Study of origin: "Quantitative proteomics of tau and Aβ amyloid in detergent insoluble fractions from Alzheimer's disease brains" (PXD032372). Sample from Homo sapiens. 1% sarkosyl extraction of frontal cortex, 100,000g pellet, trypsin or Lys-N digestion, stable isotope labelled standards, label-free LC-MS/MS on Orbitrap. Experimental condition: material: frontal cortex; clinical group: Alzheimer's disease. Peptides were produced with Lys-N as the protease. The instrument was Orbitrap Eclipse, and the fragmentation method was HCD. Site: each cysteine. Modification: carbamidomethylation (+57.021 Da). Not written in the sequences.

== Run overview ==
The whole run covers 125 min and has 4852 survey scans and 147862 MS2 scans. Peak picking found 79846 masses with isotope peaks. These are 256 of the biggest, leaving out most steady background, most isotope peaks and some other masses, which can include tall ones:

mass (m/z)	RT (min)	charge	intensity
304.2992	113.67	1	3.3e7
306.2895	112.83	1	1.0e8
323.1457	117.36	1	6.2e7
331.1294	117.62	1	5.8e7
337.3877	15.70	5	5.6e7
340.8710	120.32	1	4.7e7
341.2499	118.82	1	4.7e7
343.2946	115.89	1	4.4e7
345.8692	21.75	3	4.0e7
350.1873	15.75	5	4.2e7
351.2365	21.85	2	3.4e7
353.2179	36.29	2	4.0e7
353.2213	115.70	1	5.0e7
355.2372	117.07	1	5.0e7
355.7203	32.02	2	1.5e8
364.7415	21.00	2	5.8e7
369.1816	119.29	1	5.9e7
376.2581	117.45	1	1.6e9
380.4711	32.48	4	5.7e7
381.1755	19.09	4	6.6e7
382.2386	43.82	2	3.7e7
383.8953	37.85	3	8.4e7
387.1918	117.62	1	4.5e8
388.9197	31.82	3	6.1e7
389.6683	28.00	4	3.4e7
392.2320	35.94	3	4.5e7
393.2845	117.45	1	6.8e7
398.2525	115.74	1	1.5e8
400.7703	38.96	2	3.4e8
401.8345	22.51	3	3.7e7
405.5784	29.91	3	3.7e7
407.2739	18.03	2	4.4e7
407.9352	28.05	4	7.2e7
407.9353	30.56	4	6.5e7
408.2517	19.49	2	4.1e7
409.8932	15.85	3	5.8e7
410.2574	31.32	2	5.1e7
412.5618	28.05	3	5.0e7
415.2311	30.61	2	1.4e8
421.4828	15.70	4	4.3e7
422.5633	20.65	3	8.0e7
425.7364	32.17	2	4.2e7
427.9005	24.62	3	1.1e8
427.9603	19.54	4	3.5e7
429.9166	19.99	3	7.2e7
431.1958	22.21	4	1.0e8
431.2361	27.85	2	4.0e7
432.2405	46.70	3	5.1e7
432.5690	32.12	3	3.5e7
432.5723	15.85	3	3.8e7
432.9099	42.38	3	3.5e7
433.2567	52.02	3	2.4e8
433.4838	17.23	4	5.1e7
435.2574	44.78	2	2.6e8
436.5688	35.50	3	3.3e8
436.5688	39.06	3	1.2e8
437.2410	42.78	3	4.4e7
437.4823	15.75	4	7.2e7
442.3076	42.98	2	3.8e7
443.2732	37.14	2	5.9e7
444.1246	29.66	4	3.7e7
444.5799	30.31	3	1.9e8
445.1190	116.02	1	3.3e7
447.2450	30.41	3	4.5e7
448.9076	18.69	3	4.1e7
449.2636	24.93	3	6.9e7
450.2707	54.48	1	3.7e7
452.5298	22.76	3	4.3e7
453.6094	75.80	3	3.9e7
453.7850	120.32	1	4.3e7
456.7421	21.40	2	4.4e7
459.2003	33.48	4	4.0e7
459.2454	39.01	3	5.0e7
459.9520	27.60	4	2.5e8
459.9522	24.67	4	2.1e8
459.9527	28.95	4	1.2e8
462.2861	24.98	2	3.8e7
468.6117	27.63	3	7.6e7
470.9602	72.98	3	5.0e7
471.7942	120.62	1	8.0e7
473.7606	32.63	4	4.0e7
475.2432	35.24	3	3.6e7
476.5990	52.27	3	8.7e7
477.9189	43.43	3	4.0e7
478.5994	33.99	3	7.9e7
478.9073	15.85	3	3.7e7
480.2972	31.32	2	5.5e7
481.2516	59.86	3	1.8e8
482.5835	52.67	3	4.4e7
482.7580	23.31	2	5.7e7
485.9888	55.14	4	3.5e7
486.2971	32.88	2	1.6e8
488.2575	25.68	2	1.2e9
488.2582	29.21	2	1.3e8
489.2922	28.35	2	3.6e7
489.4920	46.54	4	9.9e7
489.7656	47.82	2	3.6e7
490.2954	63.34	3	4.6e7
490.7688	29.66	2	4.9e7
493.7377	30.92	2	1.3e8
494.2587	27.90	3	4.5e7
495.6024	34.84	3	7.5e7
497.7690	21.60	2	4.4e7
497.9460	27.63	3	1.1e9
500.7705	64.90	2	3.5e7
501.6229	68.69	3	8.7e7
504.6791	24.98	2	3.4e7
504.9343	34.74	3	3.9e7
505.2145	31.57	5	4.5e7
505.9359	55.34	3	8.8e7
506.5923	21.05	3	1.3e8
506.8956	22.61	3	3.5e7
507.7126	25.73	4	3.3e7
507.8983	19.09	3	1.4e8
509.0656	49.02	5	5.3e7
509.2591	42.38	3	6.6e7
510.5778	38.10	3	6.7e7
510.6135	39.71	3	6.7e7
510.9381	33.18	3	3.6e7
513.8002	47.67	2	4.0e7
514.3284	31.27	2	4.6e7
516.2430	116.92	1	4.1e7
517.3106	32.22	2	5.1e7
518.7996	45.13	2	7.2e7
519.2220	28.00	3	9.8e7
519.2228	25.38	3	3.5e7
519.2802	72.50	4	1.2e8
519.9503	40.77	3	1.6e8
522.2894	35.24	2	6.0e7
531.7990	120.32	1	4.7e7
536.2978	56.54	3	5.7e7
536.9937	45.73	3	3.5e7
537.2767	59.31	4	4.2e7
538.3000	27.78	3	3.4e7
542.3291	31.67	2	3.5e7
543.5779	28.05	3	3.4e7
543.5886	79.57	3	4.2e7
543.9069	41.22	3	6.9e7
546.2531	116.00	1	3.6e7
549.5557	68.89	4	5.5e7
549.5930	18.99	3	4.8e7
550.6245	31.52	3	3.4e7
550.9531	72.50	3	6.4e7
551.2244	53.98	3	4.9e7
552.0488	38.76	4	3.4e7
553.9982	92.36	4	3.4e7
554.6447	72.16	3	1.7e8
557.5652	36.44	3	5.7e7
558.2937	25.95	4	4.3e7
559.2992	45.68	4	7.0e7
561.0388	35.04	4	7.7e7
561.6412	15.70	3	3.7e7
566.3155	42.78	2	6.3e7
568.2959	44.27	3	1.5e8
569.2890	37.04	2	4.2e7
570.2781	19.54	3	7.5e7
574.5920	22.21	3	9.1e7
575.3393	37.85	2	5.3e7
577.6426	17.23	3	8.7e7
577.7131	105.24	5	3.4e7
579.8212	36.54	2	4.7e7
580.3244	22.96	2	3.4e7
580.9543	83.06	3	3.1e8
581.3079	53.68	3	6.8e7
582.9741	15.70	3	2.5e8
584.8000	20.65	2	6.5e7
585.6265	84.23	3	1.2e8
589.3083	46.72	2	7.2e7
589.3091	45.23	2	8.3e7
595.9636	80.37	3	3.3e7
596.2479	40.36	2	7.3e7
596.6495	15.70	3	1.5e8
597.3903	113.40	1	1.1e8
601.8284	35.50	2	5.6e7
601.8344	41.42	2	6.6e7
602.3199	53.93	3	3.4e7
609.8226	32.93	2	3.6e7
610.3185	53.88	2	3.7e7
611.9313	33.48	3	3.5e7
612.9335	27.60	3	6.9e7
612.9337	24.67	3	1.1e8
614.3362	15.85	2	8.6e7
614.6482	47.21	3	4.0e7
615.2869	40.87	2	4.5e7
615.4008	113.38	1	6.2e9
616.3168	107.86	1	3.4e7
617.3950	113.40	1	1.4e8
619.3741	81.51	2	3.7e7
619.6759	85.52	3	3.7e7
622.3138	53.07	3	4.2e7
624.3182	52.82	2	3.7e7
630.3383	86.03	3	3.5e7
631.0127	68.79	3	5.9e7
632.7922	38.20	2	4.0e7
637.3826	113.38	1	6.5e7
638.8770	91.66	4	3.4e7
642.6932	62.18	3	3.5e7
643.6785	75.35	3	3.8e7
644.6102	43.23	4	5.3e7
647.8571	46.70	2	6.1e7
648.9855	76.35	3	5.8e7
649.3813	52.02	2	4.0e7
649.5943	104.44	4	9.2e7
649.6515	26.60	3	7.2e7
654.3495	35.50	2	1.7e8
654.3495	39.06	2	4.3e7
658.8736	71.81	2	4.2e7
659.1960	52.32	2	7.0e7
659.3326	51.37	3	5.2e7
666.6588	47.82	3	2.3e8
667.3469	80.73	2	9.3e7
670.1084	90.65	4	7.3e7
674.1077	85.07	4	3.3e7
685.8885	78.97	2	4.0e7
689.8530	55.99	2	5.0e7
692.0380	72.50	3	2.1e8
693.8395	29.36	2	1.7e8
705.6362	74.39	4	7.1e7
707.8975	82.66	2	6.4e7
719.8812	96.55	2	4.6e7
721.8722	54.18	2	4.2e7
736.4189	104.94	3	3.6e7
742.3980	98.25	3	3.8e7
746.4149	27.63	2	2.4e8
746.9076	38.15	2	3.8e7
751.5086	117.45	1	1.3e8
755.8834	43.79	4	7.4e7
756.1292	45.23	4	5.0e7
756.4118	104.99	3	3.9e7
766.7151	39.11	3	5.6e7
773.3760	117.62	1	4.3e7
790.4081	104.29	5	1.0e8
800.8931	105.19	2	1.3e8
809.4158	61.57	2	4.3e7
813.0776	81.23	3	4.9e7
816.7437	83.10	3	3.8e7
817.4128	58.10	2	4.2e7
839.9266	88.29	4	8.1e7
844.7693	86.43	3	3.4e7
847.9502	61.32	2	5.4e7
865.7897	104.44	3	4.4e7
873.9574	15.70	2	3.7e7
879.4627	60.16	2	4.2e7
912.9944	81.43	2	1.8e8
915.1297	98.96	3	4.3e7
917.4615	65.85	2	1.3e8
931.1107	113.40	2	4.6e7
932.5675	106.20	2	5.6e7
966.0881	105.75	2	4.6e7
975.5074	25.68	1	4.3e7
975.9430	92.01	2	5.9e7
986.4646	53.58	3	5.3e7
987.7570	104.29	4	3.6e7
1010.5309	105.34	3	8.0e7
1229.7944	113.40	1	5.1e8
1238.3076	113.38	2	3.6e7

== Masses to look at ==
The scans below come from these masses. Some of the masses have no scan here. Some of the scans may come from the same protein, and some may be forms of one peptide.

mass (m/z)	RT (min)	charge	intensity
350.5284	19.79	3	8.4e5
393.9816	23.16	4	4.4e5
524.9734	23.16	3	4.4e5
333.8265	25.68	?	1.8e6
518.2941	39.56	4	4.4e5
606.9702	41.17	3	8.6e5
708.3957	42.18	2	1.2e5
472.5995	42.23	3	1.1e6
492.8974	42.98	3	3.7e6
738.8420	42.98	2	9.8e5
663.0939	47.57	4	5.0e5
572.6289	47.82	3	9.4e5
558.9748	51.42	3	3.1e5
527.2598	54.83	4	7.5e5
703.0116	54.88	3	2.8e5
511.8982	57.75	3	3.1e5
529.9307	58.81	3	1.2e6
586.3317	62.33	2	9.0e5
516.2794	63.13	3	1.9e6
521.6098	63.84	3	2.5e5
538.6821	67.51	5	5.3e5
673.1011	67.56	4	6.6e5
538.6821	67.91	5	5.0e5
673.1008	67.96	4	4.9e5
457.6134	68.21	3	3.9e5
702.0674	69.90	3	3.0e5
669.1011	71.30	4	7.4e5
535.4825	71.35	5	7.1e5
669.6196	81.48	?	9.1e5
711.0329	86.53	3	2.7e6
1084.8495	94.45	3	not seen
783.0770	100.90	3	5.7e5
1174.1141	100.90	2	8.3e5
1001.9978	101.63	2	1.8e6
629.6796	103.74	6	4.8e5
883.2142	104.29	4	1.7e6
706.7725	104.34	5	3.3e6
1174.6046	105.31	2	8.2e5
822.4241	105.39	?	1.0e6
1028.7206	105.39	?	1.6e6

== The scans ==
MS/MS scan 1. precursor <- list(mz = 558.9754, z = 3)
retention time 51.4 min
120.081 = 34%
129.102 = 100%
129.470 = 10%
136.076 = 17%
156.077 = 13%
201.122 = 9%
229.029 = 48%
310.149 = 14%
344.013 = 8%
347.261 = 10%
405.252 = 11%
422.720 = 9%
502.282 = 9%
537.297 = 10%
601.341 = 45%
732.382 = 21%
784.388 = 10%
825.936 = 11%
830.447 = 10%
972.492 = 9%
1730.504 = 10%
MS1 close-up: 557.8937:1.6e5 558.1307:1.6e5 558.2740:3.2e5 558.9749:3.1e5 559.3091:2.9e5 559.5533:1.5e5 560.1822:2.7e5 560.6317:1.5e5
Putative peptide: KKIQMSNLMNQARL (highly likely)
Protein: V-type proton ATPase subunit E 1 (ATP6V1E1, P36543)
Ions assigned:
601.34	y5
732.38	y6
129.10	b2^2
830.45	b7

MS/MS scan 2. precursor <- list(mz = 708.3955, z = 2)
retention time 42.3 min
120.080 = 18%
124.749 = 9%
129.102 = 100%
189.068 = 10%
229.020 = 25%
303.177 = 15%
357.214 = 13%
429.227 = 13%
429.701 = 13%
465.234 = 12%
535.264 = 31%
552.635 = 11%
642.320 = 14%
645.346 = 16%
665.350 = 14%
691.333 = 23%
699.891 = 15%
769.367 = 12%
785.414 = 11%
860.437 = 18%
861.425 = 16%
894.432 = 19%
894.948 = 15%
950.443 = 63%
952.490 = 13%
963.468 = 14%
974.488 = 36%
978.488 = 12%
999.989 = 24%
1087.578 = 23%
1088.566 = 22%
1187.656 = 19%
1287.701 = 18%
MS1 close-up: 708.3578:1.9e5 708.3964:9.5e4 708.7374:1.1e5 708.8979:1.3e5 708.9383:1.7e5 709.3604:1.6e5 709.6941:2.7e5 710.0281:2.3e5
Putative peptide: KTVLNSEVLEQR (highly likely)
Protein: Shootin-1 (SHTN1, A0MZ66)
Ions assigned:
303.18	y2
860.44	y7
974.49	y8
1087.58	y9
1287.70	y11
699.89	p-NH3^2

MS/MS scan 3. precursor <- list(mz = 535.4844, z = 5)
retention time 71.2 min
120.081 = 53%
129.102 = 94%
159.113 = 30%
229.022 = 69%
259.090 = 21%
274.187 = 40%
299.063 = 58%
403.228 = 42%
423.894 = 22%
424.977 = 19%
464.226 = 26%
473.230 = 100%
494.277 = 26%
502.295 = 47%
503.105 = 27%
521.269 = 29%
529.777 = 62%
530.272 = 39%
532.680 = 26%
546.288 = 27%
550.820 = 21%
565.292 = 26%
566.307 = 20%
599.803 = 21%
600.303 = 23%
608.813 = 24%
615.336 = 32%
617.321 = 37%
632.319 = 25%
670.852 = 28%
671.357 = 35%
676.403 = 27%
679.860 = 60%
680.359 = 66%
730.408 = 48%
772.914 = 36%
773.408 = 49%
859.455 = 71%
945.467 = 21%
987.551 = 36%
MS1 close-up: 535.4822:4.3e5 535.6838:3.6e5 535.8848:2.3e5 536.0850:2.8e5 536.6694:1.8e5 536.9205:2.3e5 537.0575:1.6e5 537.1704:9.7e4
Putative peptide: KDRMVNSNLASVEELKEIDVEVR (almost certain)
Protein: Pyruvate dehydrogenase E1 component subunit alpha, somatic form, mitochondrial (PDHA1, P08559)
Ions assigned:
274.19	y2
403.23	y3
502.30	y4
617.32	y5
730.41	y6
859.46	y7
987.55	y8
494.28	y8^2
550.82	y9^2
615.34	y10^2
679.86	y11^2
772.91	y13^2
945.47	b8
473.23	b8^2
529.78	b9^2
565.29	b10^2
608.81	b11^2
600.30	y5-NH3
670.85	y11-H2O^2
671.36	y11-NH3^2
464.23	b8-H2O^2
521.27	b9-NH3^2
599.80	b11-H2O^2
259.09	int(EE)
680.36	y11^2+i

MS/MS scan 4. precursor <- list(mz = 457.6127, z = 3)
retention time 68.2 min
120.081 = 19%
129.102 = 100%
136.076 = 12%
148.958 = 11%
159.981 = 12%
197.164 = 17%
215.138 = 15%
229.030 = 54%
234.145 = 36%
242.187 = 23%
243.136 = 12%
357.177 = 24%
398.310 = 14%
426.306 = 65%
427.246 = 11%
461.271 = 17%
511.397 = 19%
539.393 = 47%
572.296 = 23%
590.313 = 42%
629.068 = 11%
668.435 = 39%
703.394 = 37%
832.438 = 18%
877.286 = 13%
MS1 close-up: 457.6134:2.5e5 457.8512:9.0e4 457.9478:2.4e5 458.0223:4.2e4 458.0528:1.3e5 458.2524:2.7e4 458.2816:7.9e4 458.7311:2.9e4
Putative peptide: KILAIELENLKS (almost certain)
Protein: Shootin-1 (SHTN1, A0MZ66)
Ions assigned:
234.15	y2
461.27	y4
590.31	y5
703.39	y6
832.44	y7
242.19	b2
426.31	b4
539.39	b5
668.44	b6
572.30	y5-H2O
398.31	a4
511.40	a5
215.14	int(IE-CO)
243.14	int(IE)
357.18	int(LEN)

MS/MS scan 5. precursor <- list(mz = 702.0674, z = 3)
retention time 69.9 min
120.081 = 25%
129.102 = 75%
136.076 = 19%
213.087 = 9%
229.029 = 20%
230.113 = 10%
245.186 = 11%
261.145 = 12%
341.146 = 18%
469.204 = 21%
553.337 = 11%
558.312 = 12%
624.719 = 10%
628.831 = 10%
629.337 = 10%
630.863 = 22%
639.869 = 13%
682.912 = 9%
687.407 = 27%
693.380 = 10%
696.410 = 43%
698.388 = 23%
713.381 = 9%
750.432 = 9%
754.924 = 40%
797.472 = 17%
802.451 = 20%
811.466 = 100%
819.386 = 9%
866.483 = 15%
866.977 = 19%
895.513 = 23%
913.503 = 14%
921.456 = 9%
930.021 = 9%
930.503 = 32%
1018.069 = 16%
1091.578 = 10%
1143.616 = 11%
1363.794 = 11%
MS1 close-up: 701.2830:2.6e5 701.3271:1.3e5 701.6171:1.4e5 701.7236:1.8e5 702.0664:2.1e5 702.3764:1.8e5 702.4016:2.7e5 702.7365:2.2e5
Putative peptide: KRQSHLLLQSSIPDQQLL (highly likely)
Protein: Shootin-1 (SHTN1, A0MZ66)
Ions assigned:
245.19	y2
713.38	y6
913.50	y8
750.43	b6
639.87	b11^2
696.41	b12^2
802.45	b14^2
866.48	b15^2
930.50	b16^2
630.86	b11-H2O^2
687.41	b12-H2O^2
341.15	int(PDQ)
469.20	int(PDQQ)
866.98	b15^2+i

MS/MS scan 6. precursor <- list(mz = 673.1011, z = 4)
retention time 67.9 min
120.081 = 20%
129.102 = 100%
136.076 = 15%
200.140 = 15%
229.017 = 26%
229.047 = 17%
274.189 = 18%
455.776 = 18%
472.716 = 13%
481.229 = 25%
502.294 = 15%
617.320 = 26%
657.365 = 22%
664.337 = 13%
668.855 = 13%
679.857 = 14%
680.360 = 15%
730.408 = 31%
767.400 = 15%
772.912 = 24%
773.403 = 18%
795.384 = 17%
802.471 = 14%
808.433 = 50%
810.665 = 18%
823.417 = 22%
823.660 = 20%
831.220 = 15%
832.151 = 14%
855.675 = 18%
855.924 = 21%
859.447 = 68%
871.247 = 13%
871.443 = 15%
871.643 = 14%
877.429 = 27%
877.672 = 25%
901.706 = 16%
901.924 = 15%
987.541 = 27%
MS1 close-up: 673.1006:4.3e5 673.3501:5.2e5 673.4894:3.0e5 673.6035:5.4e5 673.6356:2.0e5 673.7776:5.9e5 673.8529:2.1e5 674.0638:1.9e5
Compared with scan 3, the neutral mass is about 15.99 Da heavier. Recurring here: scan 3's y2, y4, y5, y6, y7, y8, y11^2 and y13^2. Moved by the same mass, divided by the ion's charge: scan 3's b8^2 to 481.23.
Putative peptide: KDRM(+15.99)VNSNLASVEELKEIDVEVR (almost certain)
Protein: Pyruvate dehydrogenase E1 component subunit alpha, somatic form, mitochondrial (PDHA1, P08559)
Ions assigned:
274.19	y2
502.29	y4
617.32	y5
730.41	y6
859.45	y7
987.54	y8
679.86	y11^2
772.91	y13^2
808.43	y14^2
481.23	b8^2
795.38	b14^2
472.72	b8-NH3^2
668.86	p-NH3^4
680.36	y11^2+i

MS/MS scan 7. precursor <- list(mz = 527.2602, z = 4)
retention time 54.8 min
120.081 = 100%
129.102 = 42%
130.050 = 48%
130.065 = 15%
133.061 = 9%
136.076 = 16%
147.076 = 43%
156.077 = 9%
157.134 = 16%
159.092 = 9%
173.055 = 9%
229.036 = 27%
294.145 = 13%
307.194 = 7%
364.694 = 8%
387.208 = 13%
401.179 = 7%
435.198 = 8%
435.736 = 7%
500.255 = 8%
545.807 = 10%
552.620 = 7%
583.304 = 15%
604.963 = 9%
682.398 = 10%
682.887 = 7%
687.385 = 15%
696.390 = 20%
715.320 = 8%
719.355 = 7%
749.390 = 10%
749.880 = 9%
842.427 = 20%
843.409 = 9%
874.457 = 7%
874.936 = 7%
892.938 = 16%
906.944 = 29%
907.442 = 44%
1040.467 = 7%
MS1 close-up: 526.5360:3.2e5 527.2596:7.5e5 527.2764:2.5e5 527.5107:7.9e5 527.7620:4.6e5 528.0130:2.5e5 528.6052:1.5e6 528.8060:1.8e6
Putative peptide: KTRQVCPLDNREWEFQ (highly likely)
Protein: E3 ubiquitin-protein ligase RBX1 (RBX1, P62877)
Ions assigned:
147.08	y1
294.15	y2
307.19	b5^2
387.21	b6^2
435.74	b7^2
749.39	b12^2
842.43	b13^2
906.94	b14^2
604.96	b14^3
130.05	y1-NH3
120.08	imm. F
159.09	imm. W
907.44	b14^2+i

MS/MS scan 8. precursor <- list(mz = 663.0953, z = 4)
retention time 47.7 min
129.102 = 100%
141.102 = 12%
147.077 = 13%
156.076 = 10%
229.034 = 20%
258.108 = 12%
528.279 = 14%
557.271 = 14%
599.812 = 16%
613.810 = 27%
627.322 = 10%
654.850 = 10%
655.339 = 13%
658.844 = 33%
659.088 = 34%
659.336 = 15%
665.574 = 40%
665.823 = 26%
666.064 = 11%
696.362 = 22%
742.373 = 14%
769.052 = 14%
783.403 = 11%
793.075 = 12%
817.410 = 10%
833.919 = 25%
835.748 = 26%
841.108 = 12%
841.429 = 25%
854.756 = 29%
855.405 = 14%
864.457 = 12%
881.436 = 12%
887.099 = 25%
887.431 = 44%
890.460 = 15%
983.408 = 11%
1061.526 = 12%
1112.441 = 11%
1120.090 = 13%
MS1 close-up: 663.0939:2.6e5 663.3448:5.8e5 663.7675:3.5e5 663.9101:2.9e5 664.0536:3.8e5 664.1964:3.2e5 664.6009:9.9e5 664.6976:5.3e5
Putative peptide: KALDENAKLTQQLEEERIQHQQ (highly likely)
Protein: Shootin-1 (SHTN1, A0MZ66)
Ions assigned:
147.08	y1
655.34	y10^2
833.92	y13^2
890.46	y14^2
817.41	y20^3
841.11	y21^3
742.37	b7
528.28	b14^3
258.11	y2-NH3
881.44	y14-H2O^2
783.40	b14-NH3^2
658.84	p-NH3^4

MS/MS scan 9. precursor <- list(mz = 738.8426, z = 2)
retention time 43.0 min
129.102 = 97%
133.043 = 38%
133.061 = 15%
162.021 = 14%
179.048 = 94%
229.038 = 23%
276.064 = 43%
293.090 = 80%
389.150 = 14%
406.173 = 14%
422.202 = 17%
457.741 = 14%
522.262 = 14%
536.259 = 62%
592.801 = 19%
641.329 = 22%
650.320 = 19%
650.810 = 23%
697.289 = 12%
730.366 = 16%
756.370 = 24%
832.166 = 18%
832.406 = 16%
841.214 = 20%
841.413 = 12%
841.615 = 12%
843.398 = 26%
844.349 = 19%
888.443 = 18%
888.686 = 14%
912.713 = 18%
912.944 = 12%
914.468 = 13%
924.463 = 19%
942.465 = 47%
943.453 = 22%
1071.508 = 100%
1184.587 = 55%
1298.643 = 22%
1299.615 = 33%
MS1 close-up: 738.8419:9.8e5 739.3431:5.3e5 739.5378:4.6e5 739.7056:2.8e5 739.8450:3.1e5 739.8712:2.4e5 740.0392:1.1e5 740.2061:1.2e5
Putative peptide: KVFEHDSVELNC (almost certain)
Protein: S-formylglutathione hydrolase (ESD, P10768)
Ions assigned:
179.05	y1
293.09	y2
406.17	y3
756.37	b6
843.40	b7
422.20	b7^2
942.47	b8
1071.51	b9
536.26	b9^2
1184.59	b10
592.80	b10^2
1298.64	b11
276.06	y2-NH3
389.15	y3-NH3
924.46	b8-H2O
914.47	a8
133.04	imm. C(cam)

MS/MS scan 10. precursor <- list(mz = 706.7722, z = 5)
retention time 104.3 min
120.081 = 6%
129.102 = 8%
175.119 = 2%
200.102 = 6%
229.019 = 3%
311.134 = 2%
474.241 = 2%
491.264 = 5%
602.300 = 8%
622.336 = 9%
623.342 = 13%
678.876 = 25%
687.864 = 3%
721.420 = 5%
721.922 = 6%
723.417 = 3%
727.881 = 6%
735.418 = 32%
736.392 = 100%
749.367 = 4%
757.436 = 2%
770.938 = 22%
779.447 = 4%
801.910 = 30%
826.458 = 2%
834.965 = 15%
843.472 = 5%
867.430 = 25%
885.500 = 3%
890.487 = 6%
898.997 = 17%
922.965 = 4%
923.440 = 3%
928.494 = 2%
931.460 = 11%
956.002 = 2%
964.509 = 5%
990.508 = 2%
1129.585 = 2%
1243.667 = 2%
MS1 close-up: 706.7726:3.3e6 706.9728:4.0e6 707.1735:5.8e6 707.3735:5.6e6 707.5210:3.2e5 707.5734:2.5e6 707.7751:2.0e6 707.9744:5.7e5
Putative peptide: KVSNTLESRLDLIAQQMMPEVRGALFGANANR (highly likely)
Protein: V-type proton ATPase subunit E 1 (ATP6V1E1, P36543)
Ions assigned:
175.12	y1
474.24	y4
602.30	y6
749.37	y7
990.51	y10
623.34	y12^2
687.86	y13^2
736.39	y14^2
491.26	y14^3
801.91	y15^2
867.43	y16^2
931.46	y17^2
1243.67	b11
622.34	b11^2
678.88	b12^2
735.42	b13^2
770.94	b14^2
834.97	b15^2
899.00	b16^2
964.51	b17^2
1129.59	y11-NH3
727.88	y14-NH3^2
826.46	b15-NH3^2
890.49	b16-NH3^2
956.00	b17-NH3^2
200.10	int(AQ)
120.08	imm. F

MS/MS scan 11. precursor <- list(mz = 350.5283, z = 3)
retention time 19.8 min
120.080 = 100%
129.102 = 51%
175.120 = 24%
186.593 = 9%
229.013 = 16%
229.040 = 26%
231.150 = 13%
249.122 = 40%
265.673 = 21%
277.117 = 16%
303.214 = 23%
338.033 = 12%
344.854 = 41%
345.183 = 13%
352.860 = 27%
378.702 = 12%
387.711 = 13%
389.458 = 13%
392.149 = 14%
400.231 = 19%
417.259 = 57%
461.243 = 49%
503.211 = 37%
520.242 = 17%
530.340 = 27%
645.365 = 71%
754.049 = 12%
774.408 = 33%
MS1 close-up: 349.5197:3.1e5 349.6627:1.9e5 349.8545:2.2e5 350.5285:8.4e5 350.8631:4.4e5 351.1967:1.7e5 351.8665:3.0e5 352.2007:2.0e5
Putative peptide: KFEDLNKR (almost certain)
Protein: Guanine nucleotide-binding protein G(i) subunit alpha-2 (GNAI2, P04899)
Ions assigned:
175.12	y1
303.21	y2
417.26	y3
530.34	y4
265.67	y4^2
645.37	y5
774.41	y6
387.71	y6^2
461.24	y7^2
520.24	b4
400.23	y3-NH3
378.70	y6-H2O^2
503.21	b4-NH3
344.85	p-NH3^3
249.12	int(FE-CO)
277.12	int(FE)
120.08	imm. F

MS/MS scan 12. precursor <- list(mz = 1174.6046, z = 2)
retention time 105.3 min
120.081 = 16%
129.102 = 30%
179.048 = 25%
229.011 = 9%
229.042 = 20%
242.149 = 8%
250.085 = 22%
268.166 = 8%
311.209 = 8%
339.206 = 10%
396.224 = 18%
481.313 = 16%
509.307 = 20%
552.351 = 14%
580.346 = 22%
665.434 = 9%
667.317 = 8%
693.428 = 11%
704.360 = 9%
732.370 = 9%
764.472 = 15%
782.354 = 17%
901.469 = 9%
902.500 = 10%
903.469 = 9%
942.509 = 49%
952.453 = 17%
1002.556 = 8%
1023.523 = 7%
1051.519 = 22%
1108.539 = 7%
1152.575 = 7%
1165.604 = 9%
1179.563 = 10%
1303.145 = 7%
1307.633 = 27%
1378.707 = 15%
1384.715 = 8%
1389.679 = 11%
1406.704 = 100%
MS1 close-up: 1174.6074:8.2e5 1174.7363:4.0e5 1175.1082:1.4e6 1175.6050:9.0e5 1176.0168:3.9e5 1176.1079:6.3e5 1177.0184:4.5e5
Putative peptide: KNFYGGN(+0.98)GIVGAQVPLGAGIALAC (highly likely)
Protein: Pyruvate dehydrogenase E1 component subunit alpha, somatic form, mitochondrial (PDHA1, P08559)
Ions assigned:
179.05	y1
250.09	y2
732.37	y8
942.51	y10
667.32	b6
782.35	b7
952.45	b9
1051.52	b10
1108.54	b11
1179.56	b12
1307.63	b13
1406.70	b14
901.47	b19^2
1389.68	b14-NH3
1023.52	a10
1378.71	a14
1165.60	p-H2O^2
242.15	int(LGA)
268.17	int(PLG)
396.22	int(AQVP)
509.31	int(PLGAGI)
120.08	imm. F

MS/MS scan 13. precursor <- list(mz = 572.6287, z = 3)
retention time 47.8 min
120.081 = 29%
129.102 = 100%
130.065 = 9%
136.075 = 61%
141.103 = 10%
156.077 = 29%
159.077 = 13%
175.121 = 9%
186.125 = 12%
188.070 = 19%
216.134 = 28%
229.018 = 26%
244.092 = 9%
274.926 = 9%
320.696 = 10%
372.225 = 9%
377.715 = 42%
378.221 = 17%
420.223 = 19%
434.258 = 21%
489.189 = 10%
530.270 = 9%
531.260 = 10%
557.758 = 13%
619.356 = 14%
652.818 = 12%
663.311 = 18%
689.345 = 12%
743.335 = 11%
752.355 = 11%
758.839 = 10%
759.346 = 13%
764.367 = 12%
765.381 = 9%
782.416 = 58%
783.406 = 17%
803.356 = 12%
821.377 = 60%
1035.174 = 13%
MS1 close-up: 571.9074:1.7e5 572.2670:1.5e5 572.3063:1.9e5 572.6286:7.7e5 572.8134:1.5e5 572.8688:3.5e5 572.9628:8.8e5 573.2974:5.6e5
Putative peptide: KKAFSGYLGTDQSKW (almost certain)
Protein: S-formylglutathione hydrolase (ESD, P10768)
Ions assigned:
420.22	y3
663.31	y5
821.38	y7
129.10	b2^2
619.36	b6
782.42	b7
530.27	y4-H2O
531.26	y4-NH3
159.08	int(GT)
216.13	int(SK)
244.09	int(DQ)
120.08	imm. F
136.08	imm. Y

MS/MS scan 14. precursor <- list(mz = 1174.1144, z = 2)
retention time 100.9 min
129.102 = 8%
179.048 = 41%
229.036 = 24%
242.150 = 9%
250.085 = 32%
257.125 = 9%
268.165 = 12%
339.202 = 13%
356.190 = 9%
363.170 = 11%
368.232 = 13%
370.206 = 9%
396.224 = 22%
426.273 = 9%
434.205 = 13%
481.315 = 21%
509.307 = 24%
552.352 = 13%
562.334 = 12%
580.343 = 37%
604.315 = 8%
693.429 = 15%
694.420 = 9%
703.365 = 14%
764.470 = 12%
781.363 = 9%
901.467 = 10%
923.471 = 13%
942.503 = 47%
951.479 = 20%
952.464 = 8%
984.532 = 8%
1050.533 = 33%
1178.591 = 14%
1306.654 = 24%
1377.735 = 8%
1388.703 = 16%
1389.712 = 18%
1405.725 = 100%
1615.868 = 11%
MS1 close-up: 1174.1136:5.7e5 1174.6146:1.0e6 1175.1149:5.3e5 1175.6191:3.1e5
Compared with scan 12, the neutral mass is about 0.98 Da lighter. The peaks in common include that scan's y1, y2 and y10. Shifted by that mass: scan 12's b7 to 781.36, b9 to 951.48, b10 to 1050.53, b12 to 1178.59, b13 to 1306.65.
Putative peptide: KNFYGGNGIVGAQVPLGAGIALAC (almost certain)
Protein: Pyruvate dehydrogenase E1 component subunit alpha, somatic form, mitochondrial (PDHA1, P08559)
Ions assigned:
179.05	y1
250.09	y2
363.17	y3
434.21	y4
604.32	y6
942.50	y10
781.36	b7
951.48	b9
1050.53	b10
1178.59	b12
1306.65	b13
1405.73	b14
703.37	b14^2
1615.87	b16
1388.70	b14-NH3
984.53	b21-NH3^2
923.47	a9
1377.74	a14
242.15	int(LGA)
257.13	int(GAQ)
268.17	int(PLG)
339.20	int(PLGA)
356.19	int(VGAQ)
396.22	int(AQVP)
509.31	int(PLGAGI)
1389.71	b14-NH3+i

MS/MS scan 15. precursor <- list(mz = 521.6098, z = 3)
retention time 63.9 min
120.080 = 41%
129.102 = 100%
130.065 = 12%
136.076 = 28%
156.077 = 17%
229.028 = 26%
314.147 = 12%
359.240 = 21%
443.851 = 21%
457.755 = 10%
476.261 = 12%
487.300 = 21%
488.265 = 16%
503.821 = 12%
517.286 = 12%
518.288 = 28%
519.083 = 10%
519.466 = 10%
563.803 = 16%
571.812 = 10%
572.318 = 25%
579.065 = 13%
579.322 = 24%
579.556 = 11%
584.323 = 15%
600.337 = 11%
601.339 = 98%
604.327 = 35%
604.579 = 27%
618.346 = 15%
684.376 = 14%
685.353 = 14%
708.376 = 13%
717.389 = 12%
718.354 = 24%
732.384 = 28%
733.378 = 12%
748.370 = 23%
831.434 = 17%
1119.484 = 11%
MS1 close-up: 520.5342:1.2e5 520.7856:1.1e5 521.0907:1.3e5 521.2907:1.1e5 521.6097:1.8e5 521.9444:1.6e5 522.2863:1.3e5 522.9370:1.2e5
Compared with scan 1, the neutral mass is about 112.10 Da lighter. Shared peaks include scan 1's y5 and y6. Shifted by that mass: that scan's b7 to 718.35 (b6 here).
Putative peptide: KIQM(+15.99)SNLMNQARL (almost certain)
Protein: V-type proton ATPase subunit E 1 (ATP6V1E1, P36543)
Ions assigned:
359.24	y3
487.30	y4
601.34	y5
732.38	y6
517.29	b4
718.35	b6
831.43	b7
584.32	y5-NH3
314.15	int(NQA)

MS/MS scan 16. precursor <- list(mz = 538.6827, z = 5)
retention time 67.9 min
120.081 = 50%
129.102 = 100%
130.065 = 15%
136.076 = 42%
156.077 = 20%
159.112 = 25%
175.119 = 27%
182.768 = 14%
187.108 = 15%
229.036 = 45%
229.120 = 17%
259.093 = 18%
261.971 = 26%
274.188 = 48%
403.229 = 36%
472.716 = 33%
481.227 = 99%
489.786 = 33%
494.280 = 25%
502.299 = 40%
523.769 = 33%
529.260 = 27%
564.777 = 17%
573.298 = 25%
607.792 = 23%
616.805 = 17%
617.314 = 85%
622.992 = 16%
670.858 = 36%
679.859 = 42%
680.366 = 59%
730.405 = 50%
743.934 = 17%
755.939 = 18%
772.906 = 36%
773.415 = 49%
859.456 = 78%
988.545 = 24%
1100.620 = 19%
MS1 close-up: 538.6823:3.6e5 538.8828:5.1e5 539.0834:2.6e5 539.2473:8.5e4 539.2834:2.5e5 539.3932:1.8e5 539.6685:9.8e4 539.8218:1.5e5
The same neutral mass as scan 6, in a different charge state and at about the same time. Recurring here: that scan's b8^2, y2, y4, y5, y6, y7, y11^2 and y13^2.
Putative peptide: KDRM(+15.99)VNSNLASVEELKEIDVEVR (almost certain)
Protein: Pyruvate dehydrogenase E1 component subunit alpha, somatic form, mitochondrial (PDHA1, P08559)
Ions assigned:
175.12	y1
274.19	y2
403.23	y3
502.30	y4
617.31	y5
730.41	y6
859.46	y7
494.28	y8^2
1100.62	y9
679.86	y11^2
772.91	y13^2
481.23	b8^2
573.30	b10^2
616.81	b11^2
670.86	y11-H2O^2
529.26	b4-H2O
472.72	b8-NH3^2
564.78	b10-NH3^2
607.79	b11-H2O^2
159.11	int(SV-CO)
187.11	int(SV)
229.12	int(VE)
259.09	int(EE)
680.37	y11^2+i

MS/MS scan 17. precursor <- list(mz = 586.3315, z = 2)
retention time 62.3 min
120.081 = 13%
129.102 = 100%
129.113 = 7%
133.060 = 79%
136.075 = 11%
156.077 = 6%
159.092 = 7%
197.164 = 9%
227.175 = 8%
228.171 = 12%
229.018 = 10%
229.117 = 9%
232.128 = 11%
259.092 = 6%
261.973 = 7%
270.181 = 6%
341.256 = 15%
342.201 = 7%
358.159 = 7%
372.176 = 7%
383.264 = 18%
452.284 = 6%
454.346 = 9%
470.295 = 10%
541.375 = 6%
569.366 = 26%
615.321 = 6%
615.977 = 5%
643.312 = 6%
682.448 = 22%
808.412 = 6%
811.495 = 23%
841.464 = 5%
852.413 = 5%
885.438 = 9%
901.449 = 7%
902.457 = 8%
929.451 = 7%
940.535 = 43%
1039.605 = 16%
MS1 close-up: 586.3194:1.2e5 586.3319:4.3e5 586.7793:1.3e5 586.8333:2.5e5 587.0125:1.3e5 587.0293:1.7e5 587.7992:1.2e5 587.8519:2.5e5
Putative peptide: KLVEVIEEVN (almost certain)
Protein: Shootin-1 (SHTN1, A0MZ66)
Ions assigned:
133.06	y1
232.13	y2
341.26	b3
470.30	b4
569.37	b5
682.45	b6
811.50	b7
940.54	b8
1039.61	b9
452.28	b4-H2O
541.38	a5
229.12	int(VE)
259.09	int(EE)
342.20	int(LVE)
358.16	int(EEV)
372.18	int(IEE)

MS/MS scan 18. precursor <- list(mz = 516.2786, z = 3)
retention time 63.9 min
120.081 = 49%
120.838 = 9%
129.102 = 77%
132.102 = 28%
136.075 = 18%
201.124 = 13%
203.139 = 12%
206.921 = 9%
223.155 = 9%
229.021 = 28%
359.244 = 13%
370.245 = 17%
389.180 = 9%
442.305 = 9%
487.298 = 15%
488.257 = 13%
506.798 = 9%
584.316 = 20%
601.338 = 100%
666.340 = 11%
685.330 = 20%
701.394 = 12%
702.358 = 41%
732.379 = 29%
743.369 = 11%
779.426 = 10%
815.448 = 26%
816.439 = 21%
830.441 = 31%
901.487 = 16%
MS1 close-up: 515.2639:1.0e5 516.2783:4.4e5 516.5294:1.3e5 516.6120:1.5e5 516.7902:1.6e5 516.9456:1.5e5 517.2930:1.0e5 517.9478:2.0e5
Relative to scan 15, this peptide measures about 15.99 Da lighter. Recurring here: that scan's y3, y4, y5 and y6. Shifted by that mass: that scan's b6 to 702.36, b7 to 815.45.
Putative peptide: KIQMSNLMNQARL (almost certain)
Protein: V-type proton ATPase subunit E 1 (ATP6V1E1, P36543)
Ions assigned:
132.10	y1
359.24	y3
487.30	y4
601.34	y5
732.38	y6
370.25	b3
702.36	b6
815.45	b7
584.32	y5-NH3
685.33	b6-NH3

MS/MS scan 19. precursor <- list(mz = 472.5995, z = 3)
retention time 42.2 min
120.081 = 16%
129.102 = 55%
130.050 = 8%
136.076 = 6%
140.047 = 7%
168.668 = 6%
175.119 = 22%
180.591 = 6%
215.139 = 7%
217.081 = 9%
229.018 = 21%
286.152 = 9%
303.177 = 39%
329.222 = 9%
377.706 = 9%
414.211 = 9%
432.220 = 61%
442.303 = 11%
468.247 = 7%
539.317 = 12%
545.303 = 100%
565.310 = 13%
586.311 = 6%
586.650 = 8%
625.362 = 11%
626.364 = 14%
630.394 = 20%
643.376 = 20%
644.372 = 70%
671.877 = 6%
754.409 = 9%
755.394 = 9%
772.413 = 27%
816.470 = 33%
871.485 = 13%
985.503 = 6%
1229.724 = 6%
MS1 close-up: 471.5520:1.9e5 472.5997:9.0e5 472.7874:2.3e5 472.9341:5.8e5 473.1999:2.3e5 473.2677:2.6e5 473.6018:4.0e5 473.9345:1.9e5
Putative peptide: KTVLNSEVLEQR (almost certain)
Protein: Shootin-1 (SHTN1, A0MZ66)
Ions assigned:
175.12	y1
303.18	y2
432.22	y3
545.30	y4
644.37	y5
442.30	b4
643.38	b6
772.41	b7
871.49	b8
286.15	y2-NH3
414.21	y3-H2O
626.36	y5-H2O
539.32	b5-NH3
625.36	b6-H2O
754.41	b7-H2O
755.39	b7-NH3
377.71	b7-H2O^2
217.08	int(SE)

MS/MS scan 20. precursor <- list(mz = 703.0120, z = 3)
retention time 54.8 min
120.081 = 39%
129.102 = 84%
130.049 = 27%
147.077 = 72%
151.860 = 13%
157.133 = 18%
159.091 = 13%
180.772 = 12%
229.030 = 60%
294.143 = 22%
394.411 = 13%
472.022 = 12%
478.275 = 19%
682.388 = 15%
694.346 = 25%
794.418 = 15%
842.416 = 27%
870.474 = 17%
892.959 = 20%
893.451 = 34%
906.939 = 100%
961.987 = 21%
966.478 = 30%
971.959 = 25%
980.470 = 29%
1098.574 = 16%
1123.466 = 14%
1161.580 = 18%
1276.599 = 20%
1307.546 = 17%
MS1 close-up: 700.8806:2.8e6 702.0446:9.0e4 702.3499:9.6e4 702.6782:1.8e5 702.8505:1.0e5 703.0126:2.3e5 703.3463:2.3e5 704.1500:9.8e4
Putative peptide: KTRQVCPLDNREWEFQ at M+1 (highly likely)
Protein: E3 ubiquitin-protein ligase RBX1 (RBX1, P62877)
Ions assigned:
147.08	y1
294.14	y2
1123.47	y8
870.47	b7
1098.57	b9
842.42	b13^2
906.94	b14^2
980.47	b15^2
130.05	y1-NH3
971.96	b15-NH3^2
120.08	imm. F
159.09	imm. W

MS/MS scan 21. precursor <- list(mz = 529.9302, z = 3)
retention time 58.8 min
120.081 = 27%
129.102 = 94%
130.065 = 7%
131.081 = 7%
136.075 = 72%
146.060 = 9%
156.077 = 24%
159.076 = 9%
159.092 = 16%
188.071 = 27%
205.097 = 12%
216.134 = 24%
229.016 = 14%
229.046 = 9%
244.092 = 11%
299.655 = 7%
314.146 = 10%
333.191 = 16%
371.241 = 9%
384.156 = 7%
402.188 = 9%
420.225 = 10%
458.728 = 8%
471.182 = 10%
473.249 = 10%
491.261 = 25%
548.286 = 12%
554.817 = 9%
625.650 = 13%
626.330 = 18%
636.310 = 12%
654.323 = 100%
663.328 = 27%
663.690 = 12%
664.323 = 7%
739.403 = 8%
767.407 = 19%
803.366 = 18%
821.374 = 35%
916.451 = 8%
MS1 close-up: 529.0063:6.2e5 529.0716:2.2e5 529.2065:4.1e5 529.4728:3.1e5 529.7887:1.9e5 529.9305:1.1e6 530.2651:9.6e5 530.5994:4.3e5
Relative to scan 13, the neutral mass is about 128.10 Da lighter. The peaks in common include that scan's y3 and y7. Shifted by that mass: scan 13's b6 to 491.26 (b5 here), b7 to 654.32 (b6 here).
Putative peptide: KAFSGYLGTDQSKW (almost certain)
Protein: S-formylglutathione hydrolase (ESD, P10768)
Ions assigned:
205.10	y1
333.19	y2
420.23	y3
548.29	y4
821.37	y7
491.26	b5
654.32	b6
767.41	b7
803.37	y7-H2O
402.19	y7-H2O^2
916.45	y8-H2O
458.73	y8-H2O^2
473.25	b5-H2O
636.31	b6-H2O
626.33	a6
131.08	int(GT-CO)
159.08	int(GT)
216.13	int(SK)
244.09	int(DQ)
120.08	imm. F
136.08	imm. Y
159.09	imm. W

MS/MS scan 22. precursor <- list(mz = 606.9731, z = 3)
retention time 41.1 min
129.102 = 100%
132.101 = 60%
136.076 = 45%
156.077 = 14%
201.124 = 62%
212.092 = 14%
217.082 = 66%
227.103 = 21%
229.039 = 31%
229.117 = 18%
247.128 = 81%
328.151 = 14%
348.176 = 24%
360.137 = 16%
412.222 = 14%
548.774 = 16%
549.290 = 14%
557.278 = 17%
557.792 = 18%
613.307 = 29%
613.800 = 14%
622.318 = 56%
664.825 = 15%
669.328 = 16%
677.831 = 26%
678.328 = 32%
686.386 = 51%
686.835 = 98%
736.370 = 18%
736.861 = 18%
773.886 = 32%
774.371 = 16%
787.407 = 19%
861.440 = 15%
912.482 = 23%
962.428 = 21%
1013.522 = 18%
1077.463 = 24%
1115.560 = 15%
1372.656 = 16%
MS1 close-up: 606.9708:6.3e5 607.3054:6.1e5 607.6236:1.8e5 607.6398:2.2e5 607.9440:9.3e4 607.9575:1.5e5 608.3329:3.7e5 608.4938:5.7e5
Putative peptide: KEKATQPETTEEVTDL (highly likely)
Protein: Shootin-1 (SHTN1, A0MZ66)
Ions assigned:
132.10	y1
247.13	y2
348.18	y3
686.39	b6
912.48	b8
1013.52	b9
557.79	b10^2
622.32	b11^2
1372.66	b12
686.84	b12^2
736.37	b13^2
229.12	y2-H2O
613.31	b11-H2O^2
613.80	b11-NH3^2
677.83	b12-H2O^2
678.33	b12-NH3^2
201.12	int(VT)
217.08	int(TD)
227.10	int(PE)
328.15	int(PET)

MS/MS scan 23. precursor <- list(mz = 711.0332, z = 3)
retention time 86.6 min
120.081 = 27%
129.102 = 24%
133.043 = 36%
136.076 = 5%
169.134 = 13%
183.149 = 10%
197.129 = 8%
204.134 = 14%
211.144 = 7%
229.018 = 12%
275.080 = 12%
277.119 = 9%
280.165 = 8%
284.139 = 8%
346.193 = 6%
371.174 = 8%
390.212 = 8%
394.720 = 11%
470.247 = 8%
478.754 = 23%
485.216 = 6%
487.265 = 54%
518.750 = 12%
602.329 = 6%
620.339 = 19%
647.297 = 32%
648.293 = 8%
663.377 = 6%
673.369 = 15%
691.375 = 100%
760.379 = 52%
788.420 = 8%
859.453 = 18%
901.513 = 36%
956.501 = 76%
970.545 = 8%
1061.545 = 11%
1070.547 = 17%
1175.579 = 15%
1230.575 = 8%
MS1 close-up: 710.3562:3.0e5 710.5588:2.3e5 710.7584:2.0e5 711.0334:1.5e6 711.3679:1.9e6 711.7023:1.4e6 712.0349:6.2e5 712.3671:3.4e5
Putative peptide: KSVSAFAPICNPVLCPWGK (almost certain)
Protein: S-formylglutathione hydrolase (ESD, P10768)
Ions assigned:
204.13	y2
390.21	y3
487.27	y4
647.30	y5
760.38	y6
859.45	y7
956.50	y8
478.75	y8^2
1070.55	y9
1230.58	y10
620.34	b6
691.38	b7
346.19	b7^2
788.42	b8
394.72	b8^2
901.51	b9
1061.55	b10
1175.58	b11
129.10	y1-H2O
602.33	b6-H2O
673.37	b7-H2O
663.38	a7
169.13	int(PV-CO)
183.15	int(PI-CO)
197.13	int(PV)
211.14	int(PI)
275.08	int(CN)
284.14	int(PW)
371.17	int(PIC)
485.22	int(PICN)
120.08	imm. F
133.04	imm. C(cam)

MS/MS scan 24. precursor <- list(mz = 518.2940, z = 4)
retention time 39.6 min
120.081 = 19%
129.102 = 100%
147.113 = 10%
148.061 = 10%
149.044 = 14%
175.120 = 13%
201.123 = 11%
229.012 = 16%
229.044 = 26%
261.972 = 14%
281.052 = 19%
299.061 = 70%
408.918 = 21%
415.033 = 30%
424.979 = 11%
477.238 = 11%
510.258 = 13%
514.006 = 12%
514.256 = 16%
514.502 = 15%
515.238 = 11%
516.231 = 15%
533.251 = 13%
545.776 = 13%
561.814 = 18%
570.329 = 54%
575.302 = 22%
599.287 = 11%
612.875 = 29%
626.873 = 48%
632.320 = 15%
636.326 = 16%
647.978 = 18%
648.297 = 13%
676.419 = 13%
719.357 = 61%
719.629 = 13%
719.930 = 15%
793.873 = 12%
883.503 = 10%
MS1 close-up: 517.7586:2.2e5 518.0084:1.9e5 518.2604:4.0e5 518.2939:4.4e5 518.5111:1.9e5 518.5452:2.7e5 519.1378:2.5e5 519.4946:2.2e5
Putative peptide: KQIKELRDQIVSVQEEK (highly likely)
Protein: Shootin-1 (SHTN1, A0MZ66)
Ions assigned:
147.11	y1
533.25	y4
632.32	y5
719.36	y6
570.33	b9^2
626.87	b10^2
676.42	b11^2
719.93	b12^2
129.10	y1-H2O
515.24	y4-H2O
516.23	y4-NH3
120.08	b2-H2O^2
561.81	b9-NH3^2

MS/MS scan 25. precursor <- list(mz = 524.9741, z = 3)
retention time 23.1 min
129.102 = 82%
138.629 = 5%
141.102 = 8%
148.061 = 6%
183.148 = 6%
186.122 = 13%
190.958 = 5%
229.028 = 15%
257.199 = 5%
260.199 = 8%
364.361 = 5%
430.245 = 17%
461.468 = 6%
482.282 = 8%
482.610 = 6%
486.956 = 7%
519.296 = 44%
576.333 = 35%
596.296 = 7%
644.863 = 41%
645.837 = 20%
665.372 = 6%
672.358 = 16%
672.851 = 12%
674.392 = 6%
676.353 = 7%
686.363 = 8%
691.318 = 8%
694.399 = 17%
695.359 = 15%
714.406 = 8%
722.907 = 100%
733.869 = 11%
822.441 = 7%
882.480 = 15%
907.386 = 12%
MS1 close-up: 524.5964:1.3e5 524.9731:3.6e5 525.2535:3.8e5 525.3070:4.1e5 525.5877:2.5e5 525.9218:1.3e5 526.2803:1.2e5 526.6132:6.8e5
Putative peptide: KGVHLRPVNQTARP (highly likely)
Protein: Shootin-1 (SHTN1, A0MZ66)
Ions assigned:
686.36	y6
882.48	y8
576.33	y10^2
644.86	y11^2
430.25	y11^3
694.40	y12^2
722.91	y13^2
186.12	b2
714.41	y13-NH3^2
257.20	a3
519.30	p-NH3^3

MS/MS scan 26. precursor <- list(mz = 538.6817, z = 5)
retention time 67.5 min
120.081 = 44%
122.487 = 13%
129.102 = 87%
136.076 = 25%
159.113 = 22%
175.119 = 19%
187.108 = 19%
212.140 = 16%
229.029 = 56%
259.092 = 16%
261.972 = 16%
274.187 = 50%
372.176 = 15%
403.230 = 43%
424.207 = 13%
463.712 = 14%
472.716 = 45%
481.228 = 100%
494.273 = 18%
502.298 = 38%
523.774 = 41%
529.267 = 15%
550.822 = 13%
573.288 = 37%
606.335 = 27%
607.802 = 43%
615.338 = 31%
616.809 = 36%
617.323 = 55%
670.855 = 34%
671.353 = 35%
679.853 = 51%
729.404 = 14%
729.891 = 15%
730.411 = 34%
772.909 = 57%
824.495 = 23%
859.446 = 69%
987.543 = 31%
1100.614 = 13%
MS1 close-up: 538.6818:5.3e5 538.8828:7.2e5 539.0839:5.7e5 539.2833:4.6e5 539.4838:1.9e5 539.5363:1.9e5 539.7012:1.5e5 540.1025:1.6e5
The same neutral mass as scan 6, at another charge and at about the same time. Recurring here: that scan's y2, y4, y5, y6, y7, y8, y11^2 and y13^2.
Putative peptide: KDRM(+15.99)VNSNLASVEELKEIDVEVR (almost certain)
Protein: Pyruvate dehydrogenase E1 component subunit alpha, somatic form, mitochondrial (PDHA1, P08559)
Ions assigned:
175.12	y1
274.19	y2
403.23	y3
502.30	y4
617.32	y5
730.41	y6
859.45	y7
987.54	y8
494.27	y8^2
1100.61	y9
550.82	y9^2
615.34	y10^2
679.85	y11^2
729.40	y12^2
772.91	y13^2
424.21	b7^2
481.23	b8^2
573.29	b10^2
616.81	b11^2
606.34	y10-H2O^2
670.86	y11-H2O^2
671.35	y11-NH3^2
372.18	b6-NH3^2
472.72	b8-NH3^2
529.27	b9-NH3^2
607.80	b11-H2O^2
159.11	int(SV-CO)
187.11	int(SV)
259.09	int(EE)

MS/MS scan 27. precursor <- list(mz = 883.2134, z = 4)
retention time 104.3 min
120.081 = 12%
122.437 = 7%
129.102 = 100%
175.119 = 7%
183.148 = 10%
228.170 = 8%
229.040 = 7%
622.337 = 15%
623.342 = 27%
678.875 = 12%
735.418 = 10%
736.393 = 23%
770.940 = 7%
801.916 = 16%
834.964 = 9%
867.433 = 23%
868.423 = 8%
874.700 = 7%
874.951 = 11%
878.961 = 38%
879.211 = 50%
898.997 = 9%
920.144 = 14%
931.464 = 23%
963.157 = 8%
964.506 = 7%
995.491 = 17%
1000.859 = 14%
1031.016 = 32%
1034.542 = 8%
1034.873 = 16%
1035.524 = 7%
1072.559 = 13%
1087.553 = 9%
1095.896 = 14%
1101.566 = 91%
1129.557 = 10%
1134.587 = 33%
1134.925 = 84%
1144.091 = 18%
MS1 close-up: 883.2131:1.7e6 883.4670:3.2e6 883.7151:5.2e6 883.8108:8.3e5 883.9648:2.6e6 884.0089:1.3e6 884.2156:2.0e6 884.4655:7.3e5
The same neutral mass as scan 10, in a different charge state and at about the same time. Shared peaks include that scan's b16^2, b17^2, y1, y12^2, y14^2, y15^2, y16^2 and y17^2.
Putative peptide: KVSNTLESRLDLIAQQMMPEVRGALFGANANR (almost certain)
Protein: V-type proton ATPase subunit E 1 (ATP6V1E1, P36543)
Ions assigned:
175.12	y1
623.34	y12^2
736.39	y14^2
801.92	y15^2
867.43	y16^2
931.46	y17^2
995.49	y18^2
1031.02	y19^2
1087.55	y20^2
1144.09	y21^2
920.14	y25^3
963.16	y26^3
1000.86	y27^3
1034.54	y28^3
1072.56	y29^3
1101.57	y30^3
1134.59	y31^3
228.17	b2
622.34	b11^2
678.88	b12^2
735.42	b13^2
770.94	b14^2
834.96	b15^2
899.00	b16^2
964.51	b17^2
878.96	p-NH3^4
120.08	imm. F
879.21	p-NH3^4+i
1034.87	y28^3+i
1134.93	y31^3+i

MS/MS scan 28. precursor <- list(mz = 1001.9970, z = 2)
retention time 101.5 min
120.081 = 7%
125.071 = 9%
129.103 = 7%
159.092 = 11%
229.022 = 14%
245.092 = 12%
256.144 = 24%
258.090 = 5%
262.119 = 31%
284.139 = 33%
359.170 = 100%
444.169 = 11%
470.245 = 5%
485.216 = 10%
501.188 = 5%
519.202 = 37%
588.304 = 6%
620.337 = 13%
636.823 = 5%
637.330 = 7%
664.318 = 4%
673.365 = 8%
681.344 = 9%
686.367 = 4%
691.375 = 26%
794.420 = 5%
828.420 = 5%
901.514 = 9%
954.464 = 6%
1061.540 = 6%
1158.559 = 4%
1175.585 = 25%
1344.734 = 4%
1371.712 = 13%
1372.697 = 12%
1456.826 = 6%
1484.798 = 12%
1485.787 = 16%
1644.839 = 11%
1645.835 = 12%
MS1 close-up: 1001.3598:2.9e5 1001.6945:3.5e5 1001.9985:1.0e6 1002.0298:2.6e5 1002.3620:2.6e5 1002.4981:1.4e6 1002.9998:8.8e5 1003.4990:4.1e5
Against scan 23, this peptide measures about 128.10 Da lighter. Recurring here: that scan's b6, b7, b9, b10 and b11. Moved by the same mass: scan 23's y3 to 262.12 (y2 here), y4 to 359.17 (y3 here), y5 to 519.20 (y4 here), y8 to 828.42 (y7 here).
Putative peptide: KSVSAFAPICNPVLCPWG (almost certain)
Protein: S-formylglutathione hydrolase (ESD, P10768)
Ions assigned:
262.12	y2
359.17	y3
519.20	y4
828.42	y7
620.34	b6
691.38	b7
901.51	b9
1061.54	b10
1175.59	b11
588.30	b11^2
636.82	b12^2
1371.71	b13
686.37	b13^2
1484.80	b14
1644.84	b15
501.19	y4-H2O
673.37	b7-H2O
1158.56	b11-NH3
256.14	int(PW-CO)
258.09	int(CP)
284.14	int(PW)
444.17	int(CPW)
470.25	int(PVLC)
485.22	int(PICN)
120.08	imm. F
159.09	imm. W
637.33	b12^2+i
1645.84	b15+i

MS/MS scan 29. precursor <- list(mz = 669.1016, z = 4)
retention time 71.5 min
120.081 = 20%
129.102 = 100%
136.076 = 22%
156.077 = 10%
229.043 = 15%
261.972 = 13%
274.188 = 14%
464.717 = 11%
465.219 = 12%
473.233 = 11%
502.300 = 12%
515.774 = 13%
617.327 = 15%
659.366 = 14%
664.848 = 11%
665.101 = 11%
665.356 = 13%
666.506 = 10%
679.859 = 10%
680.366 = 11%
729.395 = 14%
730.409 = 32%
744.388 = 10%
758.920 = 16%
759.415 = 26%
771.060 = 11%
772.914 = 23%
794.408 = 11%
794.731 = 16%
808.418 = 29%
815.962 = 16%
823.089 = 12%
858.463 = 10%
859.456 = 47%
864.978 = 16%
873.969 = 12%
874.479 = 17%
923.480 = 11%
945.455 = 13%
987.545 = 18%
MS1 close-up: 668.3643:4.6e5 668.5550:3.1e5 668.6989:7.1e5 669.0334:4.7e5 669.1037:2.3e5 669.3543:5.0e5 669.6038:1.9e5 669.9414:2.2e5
The same neutral mass as scan 3, in a different charge state and at about the same time. Recurring here: scan 3's y2, y4, y5, y6, y7, y8, y11^2 and y13^2.
Putative peptide: KDRMVNSNLASVEELKEIDVEVR (almost certain)
Protein: Pyruvate dehydrogenase E1 component subunit alpha, somatic form, mitochondrial (PDHA1, P08559)
Ions assigned:
274.19	y2
502.30	y4
617.33	y5
730.41	y6
859.46	y7
987.55	y8
679.86	y11^2
729.40	y12^2
772.91	y13^2
808.42	y14^2
864.98	y15^2
744.39	b6
945.46	b8
473.23	b8^2
464.72	b8-NH3^2
664.85	p-NH3^4
465.22	b8-NH3^2+i
665.10	p-NH3^4+i
665.36	p-NH3^4+2i
680.37	y11^2+i

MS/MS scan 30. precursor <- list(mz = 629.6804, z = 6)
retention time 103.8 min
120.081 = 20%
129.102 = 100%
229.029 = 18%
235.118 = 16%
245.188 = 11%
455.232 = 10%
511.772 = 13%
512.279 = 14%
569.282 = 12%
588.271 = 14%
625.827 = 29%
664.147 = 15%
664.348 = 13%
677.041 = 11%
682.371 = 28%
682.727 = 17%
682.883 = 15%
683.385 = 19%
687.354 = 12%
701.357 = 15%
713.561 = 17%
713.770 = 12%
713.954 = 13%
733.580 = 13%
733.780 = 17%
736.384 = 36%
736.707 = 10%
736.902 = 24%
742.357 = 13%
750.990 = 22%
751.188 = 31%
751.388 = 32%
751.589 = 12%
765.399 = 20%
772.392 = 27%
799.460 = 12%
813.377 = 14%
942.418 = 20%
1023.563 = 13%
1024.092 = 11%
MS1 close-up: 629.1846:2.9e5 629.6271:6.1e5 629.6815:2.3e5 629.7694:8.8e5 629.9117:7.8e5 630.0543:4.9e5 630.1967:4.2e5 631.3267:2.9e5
Putative peptide: KIKVSNTLESRLDLIAQQMMPEVRGALFGANANR at M+2 (about even)
Protein: V-type proton ATPase subunit E 1 (ATP6V1E1, P36543), if the peptide is right
Ions assigned:
736.38	y14^2
799.46	b14^2
120.08	imm. F

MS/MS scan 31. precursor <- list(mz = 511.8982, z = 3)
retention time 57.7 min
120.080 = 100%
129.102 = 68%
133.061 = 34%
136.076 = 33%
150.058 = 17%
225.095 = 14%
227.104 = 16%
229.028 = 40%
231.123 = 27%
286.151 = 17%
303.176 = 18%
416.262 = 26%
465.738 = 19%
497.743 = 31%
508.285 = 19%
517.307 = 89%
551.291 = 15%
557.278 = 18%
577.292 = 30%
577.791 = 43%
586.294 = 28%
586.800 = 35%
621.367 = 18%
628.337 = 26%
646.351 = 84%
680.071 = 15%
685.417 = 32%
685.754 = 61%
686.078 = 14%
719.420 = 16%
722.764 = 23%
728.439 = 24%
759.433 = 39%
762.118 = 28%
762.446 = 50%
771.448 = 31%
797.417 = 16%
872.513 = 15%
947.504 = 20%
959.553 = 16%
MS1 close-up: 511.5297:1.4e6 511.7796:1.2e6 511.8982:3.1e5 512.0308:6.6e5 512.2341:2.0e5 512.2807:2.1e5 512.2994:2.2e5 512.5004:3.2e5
Putative peptide: unidentified
Some peaks fit a peptide that may have been co-isolated: KHLEINPDHSIIETLRQ (4+), giving y2 303.18, y3 416.26, b4 508.29, y4 517.31, y5 646.35, y6 759.43, y8 959.55

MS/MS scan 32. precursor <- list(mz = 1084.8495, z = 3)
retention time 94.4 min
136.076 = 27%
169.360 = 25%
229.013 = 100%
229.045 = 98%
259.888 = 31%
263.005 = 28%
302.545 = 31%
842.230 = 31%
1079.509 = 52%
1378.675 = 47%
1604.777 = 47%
Putative peptide: KNDVDVQIDQESYLPEDIAGGVEIYNGDR at M+1 (about even)
Protein: V-type proton ATPase subunit E 1 (ATP6V1E1, P36543), if the peptide is right
Ions assigned:
1079.51	y10
1378.68	y13
1604.78	y15
136.08	imm. Y

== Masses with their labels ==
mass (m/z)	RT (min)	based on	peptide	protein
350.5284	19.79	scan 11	KFEDLNKR	GNAI2
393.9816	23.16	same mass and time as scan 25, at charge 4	KGVHLRPVNQTARP	SHTN1
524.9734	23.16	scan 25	KGVHLRPVNQTARP	SHTN1
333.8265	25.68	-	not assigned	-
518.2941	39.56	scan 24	KQIKELRDQIVSVQEEK	SHTN1
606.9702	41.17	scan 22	KEKATQPETTEEVTDL	SHTN1
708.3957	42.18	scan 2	KTVLNSEVLEQR	SHTN1
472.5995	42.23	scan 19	KTVLNSEVLEQR	SHTN1
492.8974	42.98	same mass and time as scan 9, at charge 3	KVFEHDSVELNC	ESD
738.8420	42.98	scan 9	KVFEHDSVELNC	ESD
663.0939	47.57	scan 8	KALDENAKLTQQLEEERIQHQQ	SHTN1
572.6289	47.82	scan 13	KKAFSGYLGTDQSKW	ESD
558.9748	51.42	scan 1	KKIQMSNLMNQARL	ATP6V1E1
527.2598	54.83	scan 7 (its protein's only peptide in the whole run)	KTRQVCPLDNREWEFQ	RBX1 (rests on one peptide)
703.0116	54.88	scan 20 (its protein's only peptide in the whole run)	KTRQVCPLDNREWEFQ at M+1	RBX1 (rests on one peptide)
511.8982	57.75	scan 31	not assigned	-
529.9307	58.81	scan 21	KAFSGYLGTDQSKW	ESD
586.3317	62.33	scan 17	KLVEVIEEVN	SHTN1
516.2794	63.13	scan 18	KIQMSNLMNQARL	ATP6V1E1
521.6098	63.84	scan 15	KIQM(+15.99)SNLMNQARL	ATP6V1E1
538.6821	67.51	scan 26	KDRM(+15.99)VNSNLASVEELKEIDVEVR	PDHA1
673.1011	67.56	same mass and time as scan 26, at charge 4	KDRM(+15.99)VNSNLASVEELKEIDVEVR	PDHA1
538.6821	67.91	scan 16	KDRM(+15.99)VNSNLASVEELKEIDVEVR	PDHA1
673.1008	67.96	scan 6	KDRM(+15.99)VNSNLASVEELKEIDVEVR	PDHA1
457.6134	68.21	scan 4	KILAIELENLKS	SHTN1
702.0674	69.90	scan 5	KRQSHLLLQSSIPDQQLL	SHTN1
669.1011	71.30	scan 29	KDRMVNSNLASVEELKEIDVEVR	PDHA1
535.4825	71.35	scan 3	KDRMVNSNLASVEELKEIDVEVR	PDHA1
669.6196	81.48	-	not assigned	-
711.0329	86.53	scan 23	KSVSAFAPICNPVLCPWGK	ESD
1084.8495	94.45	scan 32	KNDVDVQIDQESYLPEDIAGGVEIYNGDR at M+1 (uncertain)	ATP6V1E1, if the peptide is right
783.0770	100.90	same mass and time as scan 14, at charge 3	KNFYGGNGIVGAQVPLGAGIALAC	PDHA1
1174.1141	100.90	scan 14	KNFYGGNGIVGAQVPLGAGIALAC	PDHA1
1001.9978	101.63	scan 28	KSVSAFAPICNPVLCPWG	ESD
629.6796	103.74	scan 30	KIKVSNTLESRLDLIAQQMMPEVRGALFGANANR at M+2 (uncertain)	ATP6V1E1, if the peptide is right
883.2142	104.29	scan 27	KVSNTLESRLDLIAQQMMPEVRGALFGANANR	ATP6V1E1
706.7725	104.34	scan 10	KVSNTLESRLDLIAQQMMPEVRGALFGANANR	ATP6V1E1
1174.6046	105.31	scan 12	KNFYGGN(+0.98)GIVGAQVPLGAGIALAC	PDHA1
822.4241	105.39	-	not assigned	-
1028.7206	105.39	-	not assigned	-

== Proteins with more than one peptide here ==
- Scans 1, 10, 15, 18 and 27: 3 peptides of V-type proton ATPase subunit E 1 (ATP6V1E1, P36543). These scans cover residues 68-81 and 191-222 of its 226 residues. Scans 30 and 32 may belong here too.
- Scans 2, 4, 5, 8, 17, 19, 22, 24 and 25: 8 peptides of Shootin-1 (SHTN1, A0MZ66). These scans cover residues 142-180, 186-197, 246-285, 390-405 and 419-432 of its 631 residues.
- Scans 3, 6, 12, 14, 16, 26 and 29: 2 peptides of Pyruvate dehydrogenase E1 component subunit alpha, somatic form, mitochondrial (PDHA1, P08559). These scans cover residues 158-181 and 321-343 of its 390 residues.
- Scans 9, 13, 21, 23 and 28: 5 peptides of S-formylglutathione hydrolase (ESD, P10768). These scans cover residues 17-28 and 167-199 of its 282 residues.